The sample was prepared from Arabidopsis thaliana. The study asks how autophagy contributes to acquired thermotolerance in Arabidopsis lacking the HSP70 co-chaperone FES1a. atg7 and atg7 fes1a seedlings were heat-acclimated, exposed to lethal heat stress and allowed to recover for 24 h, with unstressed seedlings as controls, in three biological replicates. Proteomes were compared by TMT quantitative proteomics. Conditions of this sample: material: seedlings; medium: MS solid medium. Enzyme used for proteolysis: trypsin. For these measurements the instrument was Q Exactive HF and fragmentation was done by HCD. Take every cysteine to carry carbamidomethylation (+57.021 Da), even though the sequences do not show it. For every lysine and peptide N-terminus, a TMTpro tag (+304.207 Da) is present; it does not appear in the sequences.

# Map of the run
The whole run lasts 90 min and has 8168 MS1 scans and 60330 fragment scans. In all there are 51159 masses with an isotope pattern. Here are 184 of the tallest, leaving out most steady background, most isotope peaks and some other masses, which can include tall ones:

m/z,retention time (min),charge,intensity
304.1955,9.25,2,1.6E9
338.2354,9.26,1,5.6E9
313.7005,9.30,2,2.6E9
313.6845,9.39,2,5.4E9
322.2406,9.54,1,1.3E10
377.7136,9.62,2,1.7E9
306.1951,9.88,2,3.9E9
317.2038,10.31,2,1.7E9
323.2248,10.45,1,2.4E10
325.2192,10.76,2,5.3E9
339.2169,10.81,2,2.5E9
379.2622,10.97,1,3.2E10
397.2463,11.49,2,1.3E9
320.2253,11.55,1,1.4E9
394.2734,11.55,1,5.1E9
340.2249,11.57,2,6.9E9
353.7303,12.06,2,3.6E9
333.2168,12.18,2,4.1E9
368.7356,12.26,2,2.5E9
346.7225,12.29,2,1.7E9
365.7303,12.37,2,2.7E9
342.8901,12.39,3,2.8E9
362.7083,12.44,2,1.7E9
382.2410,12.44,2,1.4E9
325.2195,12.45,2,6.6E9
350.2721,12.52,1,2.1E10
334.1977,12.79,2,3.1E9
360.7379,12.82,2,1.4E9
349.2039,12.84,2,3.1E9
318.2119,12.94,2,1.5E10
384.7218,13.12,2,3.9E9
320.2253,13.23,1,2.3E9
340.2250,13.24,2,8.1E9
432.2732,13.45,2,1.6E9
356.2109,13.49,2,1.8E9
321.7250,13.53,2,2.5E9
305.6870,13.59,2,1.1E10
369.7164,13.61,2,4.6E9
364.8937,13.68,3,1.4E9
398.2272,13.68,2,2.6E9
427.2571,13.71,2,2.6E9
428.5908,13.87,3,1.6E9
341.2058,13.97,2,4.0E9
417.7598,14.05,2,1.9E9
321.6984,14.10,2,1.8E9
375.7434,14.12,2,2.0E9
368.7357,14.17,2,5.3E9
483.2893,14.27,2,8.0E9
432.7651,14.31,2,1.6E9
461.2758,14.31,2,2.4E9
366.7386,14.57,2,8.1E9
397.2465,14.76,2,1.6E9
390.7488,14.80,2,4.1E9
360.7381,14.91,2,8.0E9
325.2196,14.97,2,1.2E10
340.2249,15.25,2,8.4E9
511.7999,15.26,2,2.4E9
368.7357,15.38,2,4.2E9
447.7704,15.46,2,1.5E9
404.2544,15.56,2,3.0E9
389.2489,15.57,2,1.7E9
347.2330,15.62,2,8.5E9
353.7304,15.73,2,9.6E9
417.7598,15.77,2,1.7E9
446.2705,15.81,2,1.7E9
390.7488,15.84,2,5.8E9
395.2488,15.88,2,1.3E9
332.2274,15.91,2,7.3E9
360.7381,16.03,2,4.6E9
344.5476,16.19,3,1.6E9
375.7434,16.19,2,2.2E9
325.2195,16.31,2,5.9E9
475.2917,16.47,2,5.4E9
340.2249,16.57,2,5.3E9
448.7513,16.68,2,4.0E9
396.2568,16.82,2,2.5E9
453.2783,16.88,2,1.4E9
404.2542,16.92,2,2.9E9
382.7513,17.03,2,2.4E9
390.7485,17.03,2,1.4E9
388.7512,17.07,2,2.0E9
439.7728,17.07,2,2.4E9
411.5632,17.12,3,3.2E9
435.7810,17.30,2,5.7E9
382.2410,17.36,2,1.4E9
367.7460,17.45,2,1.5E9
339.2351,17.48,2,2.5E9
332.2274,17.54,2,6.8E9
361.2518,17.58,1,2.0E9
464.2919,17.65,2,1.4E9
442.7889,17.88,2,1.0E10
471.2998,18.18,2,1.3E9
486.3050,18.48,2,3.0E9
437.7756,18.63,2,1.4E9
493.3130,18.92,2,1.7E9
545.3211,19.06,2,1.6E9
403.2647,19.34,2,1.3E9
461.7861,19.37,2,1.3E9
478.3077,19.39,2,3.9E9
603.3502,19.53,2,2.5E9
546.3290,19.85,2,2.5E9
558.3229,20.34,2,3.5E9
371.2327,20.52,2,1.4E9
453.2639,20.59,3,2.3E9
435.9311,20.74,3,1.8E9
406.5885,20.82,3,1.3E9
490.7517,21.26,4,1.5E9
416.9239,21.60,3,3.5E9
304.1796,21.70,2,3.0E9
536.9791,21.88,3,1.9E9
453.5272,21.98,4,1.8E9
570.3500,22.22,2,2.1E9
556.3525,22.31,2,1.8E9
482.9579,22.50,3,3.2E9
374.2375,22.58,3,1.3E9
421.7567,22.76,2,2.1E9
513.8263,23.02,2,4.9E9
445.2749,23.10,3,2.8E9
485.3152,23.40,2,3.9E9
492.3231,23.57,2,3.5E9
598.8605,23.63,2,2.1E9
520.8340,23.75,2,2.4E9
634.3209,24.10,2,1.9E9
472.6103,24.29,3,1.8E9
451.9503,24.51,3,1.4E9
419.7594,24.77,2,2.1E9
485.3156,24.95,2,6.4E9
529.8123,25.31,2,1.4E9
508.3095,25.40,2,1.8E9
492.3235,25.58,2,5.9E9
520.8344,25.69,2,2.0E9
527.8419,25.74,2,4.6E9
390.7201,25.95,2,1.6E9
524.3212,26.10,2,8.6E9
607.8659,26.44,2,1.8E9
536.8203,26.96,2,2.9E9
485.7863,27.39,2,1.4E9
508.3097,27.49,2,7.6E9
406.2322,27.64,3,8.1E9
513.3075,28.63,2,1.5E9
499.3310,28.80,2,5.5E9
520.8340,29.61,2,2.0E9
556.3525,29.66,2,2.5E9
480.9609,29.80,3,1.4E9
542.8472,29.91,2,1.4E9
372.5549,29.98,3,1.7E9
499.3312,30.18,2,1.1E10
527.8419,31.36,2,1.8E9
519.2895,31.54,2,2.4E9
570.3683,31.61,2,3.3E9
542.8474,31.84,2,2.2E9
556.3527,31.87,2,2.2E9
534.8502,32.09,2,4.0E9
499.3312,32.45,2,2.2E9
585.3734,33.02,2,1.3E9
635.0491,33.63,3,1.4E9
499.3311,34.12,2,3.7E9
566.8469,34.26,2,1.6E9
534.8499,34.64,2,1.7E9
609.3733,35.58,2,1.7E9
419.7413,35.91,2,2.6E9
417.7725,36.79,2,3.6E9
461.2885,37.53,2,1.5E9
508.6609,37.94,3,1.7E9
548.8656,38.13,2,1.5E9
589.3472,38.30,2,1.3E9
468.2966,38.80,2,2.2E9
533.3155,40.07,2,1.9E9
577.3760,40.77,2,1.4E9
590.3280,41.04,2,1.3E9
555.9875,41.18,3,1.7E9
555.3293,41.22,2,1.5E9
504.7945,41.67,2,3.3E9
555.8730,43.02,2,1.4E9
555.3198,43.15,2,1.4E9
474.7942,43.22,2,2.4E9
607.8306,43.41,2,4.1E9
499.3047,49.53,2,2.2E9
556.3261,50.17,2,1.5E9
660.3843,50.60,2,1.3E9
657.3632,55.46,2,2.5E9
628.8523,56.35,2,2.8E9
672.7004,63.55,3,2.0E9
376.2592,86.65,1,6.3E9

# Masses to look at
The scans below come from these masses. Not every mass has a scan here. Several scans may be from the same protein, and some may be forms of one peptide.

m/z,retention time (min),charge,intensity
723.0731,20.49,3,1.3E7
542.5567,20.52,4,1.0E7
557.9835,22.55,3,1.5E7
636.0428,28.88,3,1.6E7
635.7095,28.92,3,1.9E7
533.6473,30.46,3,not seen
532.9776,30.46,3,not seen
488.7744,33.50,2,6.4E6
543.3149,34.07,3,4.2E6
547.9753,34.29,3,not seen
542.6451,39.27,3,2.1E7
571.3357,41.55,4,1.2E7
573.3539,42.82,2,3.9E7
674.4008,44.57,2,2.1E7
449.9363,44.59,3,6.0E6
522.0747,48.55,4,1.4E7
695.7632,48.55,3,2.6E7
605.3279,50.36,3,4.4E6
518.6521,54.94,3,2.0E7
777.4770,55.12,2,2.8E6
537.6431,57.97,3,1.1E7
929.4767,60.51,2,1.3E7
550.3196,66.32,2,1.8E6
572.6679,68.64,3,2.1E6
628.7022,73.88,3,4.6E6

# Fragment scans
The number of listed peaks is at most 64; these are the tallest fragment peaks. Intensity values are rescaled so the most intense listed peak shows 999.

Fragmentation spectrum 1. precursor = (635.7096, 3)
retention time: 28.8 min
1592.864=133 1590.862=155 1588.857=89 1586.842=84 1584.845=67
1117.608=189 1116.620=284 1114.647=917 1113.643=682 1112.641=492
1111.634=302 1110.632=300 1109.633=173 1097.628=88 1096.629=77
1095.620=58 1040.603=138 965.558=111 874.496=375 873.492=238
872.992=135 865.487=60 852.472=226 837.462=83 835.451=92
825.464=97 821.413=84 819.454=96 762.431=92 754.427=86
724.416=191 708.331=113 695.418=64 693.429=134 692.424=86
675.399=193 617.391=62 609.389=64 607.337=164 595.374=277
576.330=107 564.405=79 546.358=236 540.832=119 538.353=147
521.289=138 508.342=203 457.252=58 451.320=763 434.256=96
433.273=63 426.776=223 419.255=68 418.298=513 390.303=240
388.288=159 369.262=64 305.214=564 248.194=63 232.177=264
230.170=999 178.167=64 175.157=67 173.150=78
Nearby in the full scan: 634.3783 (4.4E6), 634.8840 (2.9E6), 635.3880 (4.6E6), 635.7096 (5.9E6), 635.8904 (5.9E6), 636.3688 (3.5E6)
Interpreted peaks: y1 (451.320), y2 (538.353), y4 (754.427), y5 (825.464), b1^2 (369.262), b2^2 (426.776), b4^2 (540.832), whole tag (305.214)
Proposed sequence: KDVEASESK, probable

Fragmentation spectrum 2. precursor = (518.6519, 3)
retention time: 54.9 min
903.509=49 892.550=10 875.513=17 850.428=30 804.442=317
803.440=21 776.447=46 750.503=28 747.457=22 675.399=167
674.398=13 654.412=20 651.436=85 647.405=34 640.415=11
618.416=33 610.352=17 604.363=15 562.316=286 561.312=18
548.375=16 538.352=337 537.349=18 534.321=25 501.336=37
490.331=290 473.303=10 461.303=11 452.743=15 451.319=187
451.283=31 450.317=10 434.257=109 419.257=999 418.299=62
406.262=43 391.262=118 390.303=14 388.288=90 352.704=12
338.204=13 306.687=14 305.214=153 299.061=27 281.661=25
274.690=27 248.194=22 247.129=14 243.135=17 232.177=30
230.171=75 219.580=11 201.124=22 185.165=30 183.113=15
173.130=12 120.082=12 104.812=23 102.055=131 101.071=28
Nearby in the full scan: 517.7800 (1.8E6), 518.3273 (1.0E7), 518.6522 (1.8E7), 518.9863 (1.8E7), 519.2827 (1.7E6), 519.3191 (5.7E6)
Interpreted peaks: y1 (451.319), y2 (538.352), y3 (651.436), y4 (750.503), b1 (434.257), b2 (562.316), b3 (675.399), b4 (804.442), b5 (903.509), a1 (406.262), a2 (534.321), a3 (647.405), a4 (776.447), a5 (875.513), immonium Q (101.071), immonium E (102.055), whole tag (305.214)
Proposed sequence: EQLEVISK, secure

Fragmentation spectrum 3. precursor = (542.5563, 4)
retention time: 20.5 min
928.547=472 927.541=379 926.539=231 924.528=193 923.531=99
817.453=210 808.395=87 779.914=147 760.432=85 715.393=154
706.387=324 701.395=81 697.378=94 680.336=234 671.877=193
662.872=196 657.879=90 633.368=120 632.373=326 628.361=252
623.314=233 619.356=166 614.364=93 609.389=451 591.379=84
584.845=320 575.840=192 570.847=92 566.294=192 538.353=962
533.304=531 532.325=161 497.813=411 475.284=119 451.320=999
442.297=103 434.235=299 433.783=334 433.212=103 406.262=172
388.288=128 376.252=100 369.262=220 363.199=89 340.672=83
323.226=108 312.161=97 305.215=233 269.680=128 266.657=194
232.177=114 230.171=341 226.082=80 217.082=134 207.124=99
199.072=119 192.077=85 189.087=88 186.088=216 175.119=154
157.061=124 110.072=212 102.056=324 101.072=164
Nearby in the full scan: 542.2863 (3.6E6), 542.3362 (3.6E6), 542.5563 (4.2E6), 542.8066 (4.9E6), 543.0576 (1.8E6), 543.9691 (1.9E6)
Interpreted peaks: y1 (451.320), y2 (538.353), y2^2 (269.680), y3 (609.389), b1^2 (369.262), b2^2 (433.783), b3^2 (497.813), b5^2 (584.845), b6^2 (628.361), b7^2 (671.877), b8^2 (715.393), b9^2 (779.914), y3-H2O (591.379), b4-H2O^2 (532.325), b5-H2O^2 (575.840), b6-H2O^2 (619.356), b7-H2O^2 (662.872), b8-H2O^2 (706.387), int SE-CO (189.087), int SE-H2O (199.072), int SE (217.082), immonium Q (101.072), immonium E (102.056), whole tag (305.215)
Proposed sequence: KEQSSSSSEASK, secure
Probably co-isolated: TCGGQGQVVASTR, 3+, precursor 542.29. Ions: y1 (175.119), y3 (363.199), y4 (434.235), y5 (533.304), b2 (566.294), b3 (623.314), y6 (632.373), b4 (680.336), y7 (760.432), b5 (808.395), y8 (817.453)

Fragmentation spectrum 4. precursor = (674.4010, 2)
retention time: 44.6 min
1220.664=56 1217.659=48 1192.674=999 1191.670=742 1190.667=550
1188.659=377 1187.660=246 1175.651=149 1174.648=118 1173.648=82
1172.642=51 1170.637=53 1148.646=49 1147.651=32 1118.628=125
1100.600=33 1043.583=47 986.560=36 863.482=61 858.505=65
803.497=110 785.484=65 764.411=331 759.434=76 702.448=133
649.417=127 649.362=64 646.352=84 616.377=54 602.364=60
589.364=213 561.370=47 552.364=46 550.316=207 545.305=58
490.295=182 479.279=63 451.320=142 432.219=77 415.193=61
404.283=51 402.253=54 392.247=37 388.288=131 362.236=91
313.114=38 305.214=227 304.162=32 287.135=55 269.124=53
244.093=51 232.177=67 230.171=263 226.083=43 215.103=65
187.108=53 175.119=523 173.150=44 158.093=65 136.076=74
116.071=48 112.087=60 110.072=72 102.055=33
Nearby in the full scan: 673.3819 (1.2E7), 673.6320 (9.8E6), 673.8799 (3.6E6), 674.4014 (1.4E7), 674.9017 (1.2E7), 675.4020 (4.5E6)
Interpreted peaks: y1 (175.119), y4 (545.305), y5 (646.352), y6 (759.434), y7 (858.505), b2 (490.295), b3 (589.364), b4 (702.448), b5 (803.497), y1-NH3 (158.093), b5-H2O (785.484), a3 (561.370), immonium E (102.055), immonium R-NH3 (112.087), whole tag (305.214)
Proposed sequence: NAVITEIQR, favoured / NAVITIEQR, outside chance

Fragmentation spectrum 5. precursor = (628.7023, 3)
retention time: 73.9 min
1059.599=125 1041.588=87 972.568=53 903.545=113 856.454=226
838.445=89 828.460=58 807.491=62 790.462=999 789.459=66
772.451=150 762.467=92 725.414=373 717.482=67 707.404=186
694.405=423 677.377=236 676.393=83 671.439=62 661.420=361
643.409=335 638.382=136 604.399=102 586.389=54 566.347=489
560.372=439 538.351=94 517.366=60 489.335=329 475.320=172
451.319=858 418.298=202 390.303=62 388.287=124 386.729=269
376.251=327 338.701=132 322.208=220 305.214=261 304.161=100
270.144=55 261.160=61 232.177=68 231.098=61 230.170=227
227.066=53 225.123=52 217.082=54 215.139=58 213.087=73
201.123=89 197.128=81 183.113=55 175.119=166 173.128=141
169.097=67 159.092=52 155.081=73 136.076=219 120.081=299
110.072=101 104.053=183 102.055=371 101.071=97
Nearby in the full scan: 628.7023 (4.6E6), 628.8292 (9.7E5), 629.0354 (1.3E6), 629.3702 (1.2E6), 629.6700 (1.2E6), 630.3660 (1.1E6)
Interpreted peaks: y1 (451.319), y2 (566.347), y3 (694.405), y4 (807.491), b1 (376.251), b2 (489.335), b3 (560.372), b4 (661.420), b5 (790.462), b6 (903.545), y3-H2O (676.393), y3-NH3 (677.377), y3-H2O^2 (338.701), b4-H2O (643.409), b5-H2O (772.451), b7-H2O (972.568), b8-H2O (1059.599), a5 (762.467), int LS-CO (173.128), int LS-H2O (183.113), int LS (201.123), int TE-H2O (213.087), int TE (231.098), immonium Q (101.071), immonium E (102.055), whole tag (305.214)
Proposed sequence: ALATELSSIQDK, secure

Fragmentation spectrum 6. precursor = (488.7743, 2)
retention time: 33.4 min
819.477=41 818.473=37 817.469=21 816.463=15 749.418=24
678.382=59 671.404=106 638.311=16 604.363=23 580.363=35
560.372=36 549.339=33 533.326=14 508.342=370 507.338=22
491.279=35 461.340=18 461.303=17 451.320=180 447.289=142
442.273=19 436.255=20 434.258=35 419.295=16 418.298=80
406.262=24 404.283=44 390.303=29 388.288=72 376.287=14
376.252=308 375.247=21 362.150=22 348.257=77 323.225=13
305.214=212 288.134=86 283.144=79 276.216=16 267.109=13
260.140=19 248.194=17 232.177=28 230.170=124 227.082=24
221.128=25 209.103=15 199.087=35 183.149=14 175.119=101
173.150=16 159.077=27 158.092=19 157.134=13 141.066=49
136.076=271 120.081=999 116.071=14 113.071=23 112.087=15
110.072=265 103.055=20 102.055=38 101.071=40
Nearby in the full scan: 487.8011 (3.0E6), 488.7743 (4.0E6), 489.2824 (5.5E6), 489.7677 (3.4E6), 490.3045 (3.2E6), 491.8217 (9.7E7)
Interpreted peaks: none
Proposed sequence: unknown

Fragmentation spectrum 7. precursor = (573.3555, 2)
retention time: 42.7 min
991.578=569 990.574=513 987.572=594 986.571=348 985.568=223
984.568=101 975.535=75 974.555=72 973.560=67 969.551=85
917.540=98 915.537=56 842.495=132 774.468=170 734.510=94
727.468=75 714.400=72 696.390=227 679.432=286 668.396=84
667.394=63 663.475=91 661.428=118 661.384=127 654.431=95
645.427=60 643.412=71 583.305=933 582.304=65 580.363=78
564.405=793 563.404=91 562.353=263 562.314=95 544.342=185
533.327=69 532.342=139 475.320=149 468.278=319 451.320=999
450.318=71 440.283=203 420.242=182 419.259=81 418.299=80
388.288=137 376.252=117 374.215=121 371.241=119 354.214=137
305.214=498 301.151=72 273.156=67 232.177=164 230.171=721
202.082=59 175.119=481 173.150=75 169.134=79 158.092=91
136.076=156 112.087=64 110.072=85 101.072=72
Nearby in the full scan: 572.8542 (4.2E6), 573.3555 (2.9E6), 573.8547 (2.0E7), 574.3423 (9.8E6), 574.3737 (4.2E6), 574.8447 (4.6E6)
Interpreted peaks: y1 (175.119), y3 (371.241), y6 (654.431), b3 (562.314), b4 (661.384), b5 (774.468), y1-NH3 (158.092), y3-NH3 (354.214), immonium R-NH3 (112.087), whole tag (305.214)
Proposed sequence: GEAVLPVR via the M+1 peak, favoured

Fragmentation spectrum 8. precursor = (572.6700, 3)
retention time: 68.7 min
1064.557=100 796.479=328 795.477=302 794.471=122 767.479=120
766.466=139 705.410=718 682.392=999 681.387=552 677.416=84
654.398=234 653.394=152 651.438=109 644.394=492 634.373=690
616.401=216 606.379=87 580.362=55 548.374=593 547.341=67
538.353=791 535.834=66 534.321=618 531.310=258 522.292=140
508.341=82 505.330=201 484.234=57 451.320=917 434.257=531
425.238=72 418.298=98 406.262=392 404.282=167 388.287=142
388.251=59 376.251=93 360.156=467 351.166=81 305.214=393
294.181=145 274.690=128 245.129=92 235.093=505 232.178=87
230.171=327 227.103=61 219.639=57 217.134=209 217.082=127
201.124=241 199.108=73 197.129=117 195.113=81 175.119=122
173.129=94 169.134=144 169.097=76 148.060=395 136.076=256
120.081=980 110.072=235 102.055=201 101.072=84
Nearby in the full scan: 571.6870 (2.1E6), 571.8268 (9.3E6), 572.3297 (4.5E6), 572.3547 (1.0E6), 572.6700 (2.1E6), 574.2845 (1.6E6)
Interpreted peaks: y1 (451.320), y2 (538.353), y3 (651.438), y4 (766.466), b1 (406.262), b2 (505.330), b3 (634.373), b4 (705.410), b7 (1064.557), a3 (606.379), a4 (677.416), int PFD (360.156), immonium E (102.055), immonium F (120.081), whole tag (305.214)
Proposed sequence: TVEAPFDISK via the M+1 peak, secure

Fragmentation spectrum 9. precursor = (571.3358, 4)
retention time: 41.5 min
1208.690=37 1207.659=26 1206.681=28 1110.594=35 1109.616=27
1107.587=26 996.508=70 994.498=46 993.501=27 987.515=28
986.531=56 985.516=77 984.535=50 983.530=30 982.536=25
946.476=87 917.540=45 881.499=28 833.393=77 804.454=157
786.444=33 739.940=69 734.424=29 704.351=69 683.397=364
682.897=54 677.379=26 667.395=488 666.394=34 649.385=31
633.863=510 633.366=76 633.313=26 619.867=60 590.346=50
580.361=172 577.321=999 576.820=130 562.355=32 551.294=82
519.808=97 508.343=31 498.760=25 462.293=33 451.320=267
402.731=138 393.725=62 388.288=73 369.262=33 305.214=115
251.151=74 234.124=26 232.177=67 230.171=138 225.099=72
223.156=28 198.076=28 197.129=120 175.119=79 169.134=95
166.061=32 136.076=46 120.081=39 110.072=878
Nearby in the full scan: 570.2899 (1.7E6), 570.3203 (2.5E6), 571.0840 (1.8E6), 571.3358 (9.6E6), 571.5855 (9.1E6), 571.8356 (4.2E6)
Interpreted peaks: y1 (451.320), y2 (580.361), y3 (667.395), y4 (804.454), y4^2 (402.731), y5 (917.540), b1^2 (369.262), b3^2 (462.293), b4^2 (519.808), b5^2 (577.321), b6^2 (633.863), b7^2 (683.397), b8^2 (739.940), y2-H2O (562.355), y3-H2O (649.385), y4-H2O (786.444), y4-H2O^2 (393.725), int LH-CO (223.156), int HS (225.099), int LH (251.151), immonium H (110.072), whole tag (305.214)
Proposed sequence: KGEDDIVLHSEK, secure

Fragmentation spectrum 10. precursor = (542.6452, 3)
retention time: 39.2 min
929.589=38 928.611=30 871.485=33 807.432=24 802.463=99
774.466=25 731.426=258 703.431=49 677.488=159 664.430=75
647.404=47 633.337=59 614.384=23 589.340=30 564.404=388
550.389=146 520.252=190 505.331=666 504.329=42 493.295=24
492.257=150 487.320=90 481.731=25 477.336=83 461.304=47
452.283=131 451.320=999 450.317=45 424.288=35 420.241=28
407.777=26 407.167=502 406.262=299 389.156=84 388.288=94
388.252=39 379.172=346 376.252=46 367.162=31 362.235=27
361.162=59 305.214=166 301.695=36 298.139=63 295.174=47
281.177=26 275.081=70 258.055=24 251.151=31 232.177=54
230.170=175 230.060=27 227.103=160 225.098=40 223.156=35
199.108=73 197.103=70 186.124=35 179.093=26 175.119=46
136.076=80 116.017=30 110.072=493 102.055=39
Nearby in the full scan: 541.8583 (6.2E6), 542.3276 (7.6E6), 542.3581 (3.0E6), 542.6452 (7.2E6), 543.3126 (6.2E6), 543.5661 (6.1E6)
Interpreted peaks: y1 (451.320), y2 (550.389), y3 (664.430), b1 (406.262), b2 (505.331), b4 (731.426), b5 (802.463), y3-NH3 (647.404), y4-NH3 (807.432), b2-H2O (487.320), a2 (477.336), a4 (703.431), a5 (774.466), int PEA (298.139), immonium E (102.055), whole tag (305.214)
Proposed sequence: TVPEACNVK, secure

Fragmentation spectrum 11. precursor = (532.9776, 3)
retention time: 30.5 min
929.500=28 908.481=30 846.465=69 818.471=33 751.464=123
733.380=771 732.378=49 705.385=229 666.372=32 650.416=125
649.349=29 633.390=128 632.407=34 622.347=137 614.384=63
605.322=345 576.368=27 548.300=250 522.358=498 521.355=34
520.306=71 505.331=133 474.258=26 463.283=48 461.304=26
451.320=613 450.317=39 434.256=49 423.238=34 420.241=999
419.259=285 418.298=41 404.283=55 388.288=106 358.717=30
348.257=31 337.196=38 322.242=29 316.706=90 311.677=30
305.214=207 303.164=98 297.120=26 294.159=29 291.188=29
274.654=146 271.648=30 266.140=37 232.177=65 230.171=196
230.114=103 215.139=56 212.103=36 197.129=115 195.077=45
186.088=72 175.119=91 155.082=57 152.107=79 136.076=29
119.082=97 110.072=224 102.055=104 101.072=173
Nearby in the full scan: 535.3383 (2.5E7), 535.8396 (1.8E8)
Interpreted peaks: y1 (451.320), y2 (522.358), y3 (650.416), y4 (751.464), b1 (419.259), b2 (548.300), b3 (605.322), b4 (733.380), b5 (846.465), y2-NH3 (505.331), y3-H2O (632.407), y3-NH3 (633.390), b6-H2O (929.500), a2 (520.306), a4 (705.385), a5 (818.471), int GQ (186.088), int IT-H2O (197.129), int TQ-H2O (212.103), int IT (215.139), int TQ (230.114), immonium Q (101.072), immonium E (102.055), whole tag (305.214)
Proposed sequence: NEGQITQAK, secure

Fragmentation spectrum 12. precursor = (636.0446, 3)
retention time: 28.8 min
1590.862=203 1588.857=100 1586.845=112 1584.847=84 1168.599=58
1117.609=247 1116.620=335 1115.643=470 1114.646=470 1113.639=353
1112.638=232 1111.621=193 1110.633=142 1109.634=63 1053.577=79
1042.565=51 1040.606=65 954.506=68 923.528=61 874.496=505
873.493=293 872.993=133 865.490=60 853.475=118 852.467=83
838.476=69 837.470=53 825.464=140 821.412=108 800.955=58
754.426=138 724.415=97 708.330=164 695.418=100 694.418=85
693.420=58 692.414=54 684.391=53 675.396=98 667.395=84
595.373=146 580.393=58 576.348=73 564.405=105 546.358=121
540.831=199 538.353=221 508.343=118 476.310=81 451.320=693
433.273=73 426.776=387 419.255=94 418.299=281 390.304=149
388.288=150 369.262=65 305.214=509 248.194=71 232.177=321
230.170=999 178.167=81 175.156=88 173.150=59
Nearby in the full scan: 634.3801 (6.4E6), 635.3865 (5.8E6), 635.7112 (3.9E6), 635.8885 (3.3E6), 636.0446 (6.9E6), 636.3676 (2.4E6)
Interpreted peaks: y1 (451.320), y2 (538.353), y3 (667.395), y4 (754.426), y5 (825.464), y6 (954.506), y7 (1053.577), y8 (1168.599), b1^2 (369.262), b2^2 (426.776), b3^2 (476.310), b4^2 (540.831), b5^2 (576.348), b7^2 (684.391), whole tag (305.214)
Proposed sequence: KDVEASESK via the M+1 peak, secure

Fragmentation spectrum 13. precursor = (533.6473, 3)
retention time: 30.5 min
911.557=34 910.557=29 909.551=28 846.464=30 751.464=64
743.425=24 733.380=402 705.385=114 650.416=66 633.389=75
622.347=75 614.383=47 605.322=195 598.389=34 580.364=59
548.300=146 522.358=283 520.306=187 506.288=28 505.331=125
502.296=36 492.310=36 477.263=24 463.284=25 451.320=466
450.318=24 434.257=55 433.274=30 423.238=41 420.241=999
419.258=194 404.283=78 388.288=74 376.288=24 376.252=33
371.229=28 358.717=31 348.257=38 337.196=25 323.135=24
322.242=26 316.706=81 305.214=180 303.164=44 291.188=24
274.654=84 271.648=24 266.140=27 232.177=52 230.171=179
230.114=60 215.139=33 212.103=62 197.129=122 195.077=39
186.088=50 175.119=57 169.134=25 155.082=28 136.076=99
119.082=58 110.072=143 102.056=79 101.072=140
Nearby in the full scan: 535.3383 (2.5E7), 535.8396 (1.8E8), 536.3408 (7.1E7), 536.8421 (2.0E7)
Interpreted peaks: y1 (451.320), y2 (522.358), y3 (650.416), y4 (751.464), b1 (419.258), b2 (548.300), b3 (605.322), b4 (733.380), b5 (846.464), y2-NH3 (505.331), y3-NH3 (633.389), a2 (520.306), a4 (705.385), immonium Q (101.072), immonium E (102.056), whole tag (305.214)
Proposed sequence: NEGQITQAK via the M+2 peak, secure

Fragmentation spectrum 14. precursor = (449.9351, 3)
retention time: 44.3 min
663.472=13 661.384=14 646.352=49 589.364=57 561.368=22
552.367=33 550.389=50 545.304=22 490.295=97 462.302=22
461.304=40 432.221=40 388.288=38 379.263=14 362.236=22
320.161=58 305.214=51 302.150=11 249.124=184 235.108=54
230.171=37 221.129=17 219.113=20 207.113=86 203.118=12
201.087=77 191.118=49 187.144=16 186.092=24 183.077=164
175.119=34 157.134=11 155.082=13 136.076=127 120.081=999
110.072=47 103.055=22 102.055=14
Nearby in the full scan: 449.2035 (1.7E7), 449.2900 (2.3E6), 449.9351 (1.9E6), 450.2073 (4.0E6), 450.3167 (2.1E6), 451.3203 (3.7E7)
Interpreted peaks: y1 (175.119), y4 (545.304), y5 (646.352), b2 (490.295), b3 (589.364), a2 (462.302), a3 (561.368), immonium E (102.055), whole tag (305.214)
Proposed sequence: NAVITEIQR, favoured

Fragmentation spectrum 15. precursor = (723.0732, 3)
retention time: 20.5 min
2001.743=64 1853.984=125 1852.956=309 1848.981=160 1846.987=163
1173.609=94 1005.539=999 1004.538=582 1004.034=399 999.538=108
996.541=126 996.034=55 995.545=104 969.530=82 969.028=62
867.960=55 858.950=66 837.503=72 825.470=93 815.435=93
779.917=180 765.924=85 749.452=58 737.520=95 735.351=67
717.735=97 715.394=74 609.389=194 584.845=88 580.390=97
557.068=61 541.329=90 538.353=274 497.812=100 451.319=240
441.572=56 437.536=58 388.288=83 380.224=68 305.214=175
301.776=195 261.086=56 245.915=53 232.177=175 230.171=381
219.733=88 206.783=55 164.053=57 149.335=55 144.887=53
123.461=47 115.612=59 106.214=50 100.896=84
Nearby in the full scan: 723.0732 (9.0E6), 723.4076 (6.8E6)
Same neutral mass as scan 3, at another charge and at about the same time. The peaks in common include scan 3's b3^2, b5^2, b8^2, b9^2, y1, y2 and y3.
Interpreted peaks: y1 (451.319), y2 (538.353), y3 (609.389), y5 (825.470), y7 (999.538), y9 (1173.609), b1 (737.520), b3^2 (497.812), b4^2 (541.329), b5^2 (584.845), b8^2 (715.394), b9^2 (779.917), b10^2 (815.435), b11^2 (858.950), whole tag (305.214)
Proposed sequence: KEQSSSSSEASK, secure

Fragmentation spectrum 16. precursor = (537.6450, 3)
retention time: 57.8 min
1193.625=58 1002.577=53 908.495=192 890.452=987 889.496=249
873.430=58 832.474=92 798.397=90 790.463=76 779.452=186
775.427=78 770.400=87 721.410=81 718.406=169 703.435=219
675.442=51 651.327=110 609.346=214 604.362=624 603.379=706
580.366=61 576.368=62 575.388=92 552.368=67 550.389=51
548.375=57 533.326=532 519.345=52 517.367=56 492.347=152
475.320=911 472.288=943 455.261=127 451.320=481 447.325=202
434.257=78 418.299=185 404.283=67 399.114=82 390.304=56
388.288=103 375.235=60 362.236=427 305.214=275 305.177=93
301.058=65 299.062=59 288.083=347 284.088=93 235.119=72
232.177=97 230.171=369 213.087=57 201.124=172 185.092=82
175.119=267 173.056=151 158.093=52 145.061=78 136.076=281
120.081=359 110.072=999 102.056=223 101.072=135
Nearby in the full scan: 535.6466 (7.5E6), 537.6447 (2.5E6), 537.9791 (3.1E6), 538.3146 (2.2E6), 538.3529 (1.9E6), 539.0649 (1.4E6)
Interpreted peaks: y1 (175.119), y3 (375.235), y4 (472.288), y5 (609.346), y5^2 (305.177), y7 (779.452), y8 (908.495), y11 (1193.625), b1 (418.299), b2 (533.326), b3 (604.362), b4 (703.435), b5 (832.474), b6 (889.496), b7 (1002.577), y1-NH3 (158.093), y4-NH3 (455.261), a1 (390.304), a3 (576.368), immonium E (102.056), immonium H (110.072), whole tag (305.214)
Proposed sequence: LDAVEGLHPSIR, secure

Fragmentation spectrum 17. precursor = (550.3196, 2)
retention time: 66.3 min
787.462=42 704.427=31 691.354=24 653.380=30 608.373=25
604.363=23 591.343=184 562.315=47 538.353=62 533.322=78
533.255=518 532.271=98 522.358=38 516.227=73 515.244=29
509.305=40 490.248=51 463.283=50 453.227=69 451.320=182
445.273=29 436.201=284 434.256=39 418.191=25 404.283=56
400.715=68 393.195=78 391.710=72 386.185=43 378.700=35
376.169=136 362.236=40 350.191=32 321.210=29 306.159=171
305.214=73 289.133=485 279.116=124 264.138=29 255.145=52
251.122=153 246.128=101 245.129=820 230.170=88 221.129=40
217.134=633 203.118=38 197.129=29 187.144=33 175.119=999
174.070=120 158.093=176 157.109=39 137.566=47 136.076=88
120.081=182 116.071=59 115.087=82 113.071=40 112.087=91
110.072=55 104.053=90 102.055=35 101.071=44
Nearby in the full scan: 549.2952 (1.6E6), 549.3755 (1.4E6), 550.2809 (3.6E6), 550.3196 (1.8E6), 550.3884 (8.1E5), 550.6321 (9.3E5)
Interpreted peaks: none
Proposed sequence: no reliable match

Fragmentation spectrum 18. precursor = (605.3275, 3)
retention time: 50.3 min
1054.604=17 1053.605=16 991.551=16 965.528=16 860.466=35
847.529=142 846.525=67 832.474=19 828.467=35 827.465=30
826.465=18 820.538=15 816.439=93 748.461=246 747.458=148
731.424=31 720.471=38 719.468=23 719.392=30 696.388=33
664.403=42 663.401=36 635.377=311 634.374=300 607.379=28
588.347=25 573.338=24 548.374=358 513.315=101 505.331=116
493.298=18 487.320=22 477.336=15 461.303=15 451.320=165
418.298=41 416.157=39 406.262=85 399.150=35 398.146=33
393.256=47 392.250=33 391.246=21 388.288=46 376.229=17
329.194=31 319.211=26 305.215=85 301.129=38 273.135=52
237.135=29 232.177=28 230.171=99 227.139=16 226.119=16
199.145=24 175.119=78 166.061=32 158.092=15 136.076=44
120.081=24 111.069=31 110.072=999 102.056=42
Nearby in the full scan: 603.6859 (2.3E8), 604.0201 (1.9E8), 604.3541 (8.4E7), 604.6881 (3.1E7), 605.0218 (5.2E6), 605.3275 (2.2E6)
Interpreted peaks: y1 (175.119), y5 (588.347), y6 (719.392), y7 (816.439), b1 (418.298), b2 (505.331), b4 (731.424), b5 (860.466), y1-NH3 (158.092), b2-H2O (487.320), a2 (477.336), a5 (832.474), immonium E (102.056), immonium H (110.072), whole tag (305.215)
Proposed sequence: LSPEEHPMSVLNR via the M+1 peak, probable

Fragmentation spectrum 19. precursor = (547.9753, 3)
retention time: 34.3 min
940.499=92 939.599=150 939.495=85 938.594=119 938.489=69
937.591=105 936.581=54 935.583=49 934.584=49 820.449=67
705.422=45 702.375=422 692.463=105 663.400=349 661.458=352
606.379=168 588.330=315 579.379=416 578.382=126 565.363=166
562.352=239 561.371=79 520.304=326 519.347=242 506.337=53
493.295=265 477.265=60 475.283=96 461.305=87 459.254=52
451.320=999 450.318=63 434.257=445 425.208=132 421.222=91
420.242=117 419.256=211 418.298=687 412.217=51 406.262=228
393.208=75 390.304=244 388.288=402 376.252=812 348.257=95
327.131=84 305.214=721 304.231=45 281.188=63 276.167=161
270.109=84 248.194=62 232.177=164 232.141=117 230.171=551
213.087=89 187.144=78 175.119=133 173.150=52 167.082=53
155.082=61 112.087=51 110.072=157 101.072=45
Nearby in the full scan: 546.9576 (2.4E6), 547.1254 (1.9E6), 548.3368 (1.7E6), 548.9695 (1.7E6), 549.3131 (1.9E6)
Interpreted peaks: y1 (451.320), y2 (579.379), y3 (692.463), b1 (376.252), b3 (588.330), b4 (702.375), y2-H2O (561.371), y2-NH3 (562.352), a1 (348.257), int PDN (327.131), immonium Q (101.072), whole tag (305.214)
Proposed sequence: APDNM(+15.99)TIQK, secure

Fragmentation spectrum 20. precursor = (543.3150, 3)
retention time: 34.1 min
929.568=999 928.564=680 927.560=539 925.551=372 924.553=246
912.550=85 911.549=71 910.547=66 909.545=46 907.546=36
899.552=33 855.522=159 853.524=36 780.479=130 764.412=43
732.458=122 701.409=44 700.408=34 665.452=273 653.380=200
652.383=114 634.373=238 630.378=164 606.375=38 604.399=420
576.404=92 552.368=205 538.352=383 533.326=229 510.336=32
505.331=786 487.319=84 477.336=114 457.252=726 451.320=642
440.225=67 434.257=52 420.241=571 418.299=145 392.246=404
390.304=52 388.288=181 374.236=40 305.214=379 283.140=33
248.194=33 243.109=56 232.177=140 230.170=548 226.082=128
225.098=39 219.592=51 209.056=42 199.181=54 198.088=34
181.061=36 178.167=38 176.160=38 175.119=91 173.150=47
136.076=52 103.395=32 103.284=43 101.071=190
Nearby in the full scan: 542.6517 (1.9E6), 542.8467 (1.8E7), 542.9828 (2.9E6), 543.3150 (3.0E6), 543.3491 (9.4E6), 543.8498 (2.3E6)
Interpreted peaks: y1 (451.320), y2 (538.352), y3 (653.380), b1 (392.246), b2 (505.331), b3 (604.399), b4 (732.458), y4-NH3 (764.412), b2-H2O (487.319), a2 (477.336), a3 (576.404), immonium Q (101.071), whole tag (305.214)
Proposed sequence: SLVQNQDSK via the M+1 peak, probable

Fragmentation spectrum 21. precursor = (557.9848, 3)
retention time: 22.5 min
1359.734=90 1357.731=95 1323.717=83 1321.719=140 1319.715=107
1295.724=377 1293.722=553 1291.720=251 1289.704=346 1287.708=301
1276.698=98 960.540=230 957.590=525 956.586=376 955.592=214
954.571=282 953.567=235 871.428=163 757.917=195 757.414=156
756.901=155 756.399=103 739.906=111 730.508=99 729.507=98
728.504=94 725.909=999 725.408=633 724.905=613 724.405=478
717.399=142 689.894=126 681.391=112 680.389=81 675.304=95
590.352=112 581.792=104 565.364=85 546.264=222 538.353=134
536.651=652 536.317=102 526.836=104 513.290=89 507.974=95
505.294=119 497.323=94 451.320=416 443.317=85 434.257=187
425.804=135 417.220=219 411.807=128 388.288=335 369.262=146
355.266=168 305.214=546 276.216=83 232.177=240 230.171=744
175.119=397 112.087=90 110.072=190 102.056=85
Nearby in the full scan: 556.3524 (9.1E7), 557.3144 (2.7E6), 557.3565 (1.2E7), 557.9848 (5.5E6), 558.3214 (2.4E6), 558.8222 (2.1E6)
Interpreted peaks: y1 (175.119), y3 (417.220), y4 (546.264), y5 (675.304), b1^2 (369.262), b2^2 (425.804), y7-CH4SO (871.428), precursor-CH4SO^3 (536.651), immonium E (102.056), immonium R-NH3 (112.087), whole tag (305.214)
Proposed sequence: KLM(+15.99)EENQR, probable

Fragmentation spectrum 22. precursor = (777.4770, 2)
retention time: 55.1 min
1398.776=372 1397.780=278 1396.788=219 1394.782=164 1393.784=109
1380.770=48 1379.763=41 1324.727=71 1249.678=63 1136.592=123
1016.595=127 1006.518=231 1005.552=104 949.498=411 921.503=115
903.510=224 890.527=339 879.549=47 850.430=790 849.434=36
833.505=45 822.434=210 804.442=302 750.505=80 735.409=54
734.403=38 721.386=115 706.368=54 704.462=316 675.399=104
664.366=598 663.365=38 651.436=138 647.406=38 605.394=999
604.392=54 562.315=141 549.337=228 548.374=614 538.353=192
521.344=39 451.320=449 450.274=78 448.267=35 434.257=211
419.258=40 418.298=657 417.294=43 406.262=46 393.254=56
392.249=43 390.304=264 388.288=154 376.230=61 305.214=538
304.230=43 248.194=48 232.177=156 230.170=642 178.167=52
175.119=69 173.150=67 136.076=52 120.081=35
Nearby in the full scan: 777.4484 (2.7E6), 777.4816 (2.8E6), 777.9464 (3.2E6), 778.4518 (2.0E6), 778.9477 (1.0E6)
The same neutral mass as scan 2, at another charge and at about the same time. Shared peaks include that scan's b2, b3, b4, b5, y1, y2, y3 and y4.
Interpreted peaks: y1 (451.320), y2 (538.353), y3 (651.436), y4 (750.505), y5 (879.549), b1 (434.257), b2 (562.315), b3 (675.399), b4 (804.442), b5 (903.510), b6 (1016.595), a1 (406.262), a3 (647.406), whole tag (305.214)
Proposed sequence: EQLEVISK, secure

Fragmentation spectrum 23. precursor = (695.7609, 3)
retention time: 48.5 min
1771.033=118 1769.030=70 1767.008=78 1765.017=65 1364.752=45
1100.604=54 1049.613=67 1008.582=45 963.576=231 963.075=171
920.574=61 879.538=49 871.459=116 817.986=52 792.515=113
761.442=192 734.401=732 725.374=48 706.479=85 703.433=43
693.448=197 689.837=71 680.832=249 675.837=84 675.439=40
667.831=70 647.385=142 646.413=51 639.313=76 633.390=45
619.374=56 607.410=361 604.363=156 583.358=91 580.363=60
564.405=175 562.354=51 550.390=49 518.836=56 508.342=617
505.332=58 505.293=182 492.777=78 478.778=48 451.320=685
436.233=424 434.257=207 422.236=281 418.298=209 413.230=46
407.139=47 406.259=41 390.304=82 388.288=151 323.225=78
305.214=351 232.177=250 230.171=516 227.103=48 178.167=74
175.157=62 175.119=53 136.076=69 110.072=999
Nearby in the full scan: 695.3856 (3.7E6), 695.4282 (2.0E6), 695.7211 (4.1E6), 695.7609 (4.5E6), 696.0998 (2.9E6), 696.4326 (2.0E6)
Interpreted peaks: y1 (451.320), y2 (564.405), y3 (693.448), y4 (792.515), y5 (920.574), y6 (1049.613), b1 (434.257), b2 (505.293), b3 (604.363), b4^2 (518.836), b5^2 (583.358), b6^2 (647.385), b8^2 (761.442), b9^2 (817.986), y3-H2O (675.439), a1 (406.259), whole tag (305.214)
Proposed sequence: EAVKEQVEIK, secure

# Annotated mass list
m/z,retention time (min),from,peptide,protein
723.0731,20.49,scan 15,KEQSSSSSEASK,BAG6
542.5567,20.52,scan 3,KEQSSSSSEASK,BAG6
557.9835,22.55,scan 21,KLM(+15.99)EENQR,BAG6
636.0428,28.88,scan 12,KDVEASESK via the M+1 peak,BAG6
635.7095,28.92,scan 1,KDVEASESK,BAG6
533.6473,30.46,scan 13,NEGQITQAK via the M+2 peak,BAG6
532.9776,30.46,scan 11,NEGQITQAK,BAG6
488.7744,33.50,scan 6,no label,-
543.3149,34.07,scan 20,SLVQNQDSK via the M+1 peak,BAG6
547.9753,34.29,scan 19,APDNM(+15.99)TIQK,BAG6
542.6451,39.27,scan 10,TVPEACNVK,BAG6
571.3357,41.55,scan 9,KGEDDIVLHSEK,BAG6
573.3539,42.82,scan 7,GEAVLPVR via the M+1 peak (uncertain),"BAG6, if the peptide is right"
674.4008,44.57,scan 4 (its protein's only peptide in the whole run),NAVITEIQR (uncertain),"Reverse transcriptase domain-containing protein (A0A178U878), if the peptide is right (rests on one peptide)"
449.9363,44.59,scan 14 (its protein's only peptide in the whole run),NAVITEIQR (uncertain),"Reverse transcriptase domain-containing protein (A0A178U878), if the peptide is right (rests on one peptide)"
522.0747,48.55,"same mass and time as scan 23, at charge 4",EAVKEQVEIK,BAG6
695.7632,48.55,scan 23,EAVKEQVEIK,BAG6
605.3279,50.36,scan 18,LSPEEHPMSVLNR via the M+1 peak,BAG6
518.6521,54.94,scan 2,EQLEVISK,BAG6
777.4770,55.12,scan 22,EQLEVISK,BAG6
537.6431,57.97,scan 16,LDAVEGLHPSIR,BAG6
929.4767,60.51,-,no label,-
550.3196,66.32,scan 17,no label,-
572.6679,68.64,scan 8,TVEAPFDISK via the M+1 peak,BAG6
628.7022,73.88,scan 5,ALATELSSIQDK,BAG6

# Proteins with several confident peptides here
- Scans 1, 2, 3, 5, 8, 9, 10, 11, 12, 13, 15, 16, 18, 19, 20, 21, 22 and 23: 14 peptides of BAG family molecular chaperone regulator 6 (BAG6, O82345). These scans cover residues 183-191, 210-218, 225-234, 341-349, 368-376, 441-452, 501-509, 640-651, 656-667, 681-690, 723-735, 857-868, 978-985 and 999-1006 of its 1043 residues. Scan 7 may belong here too.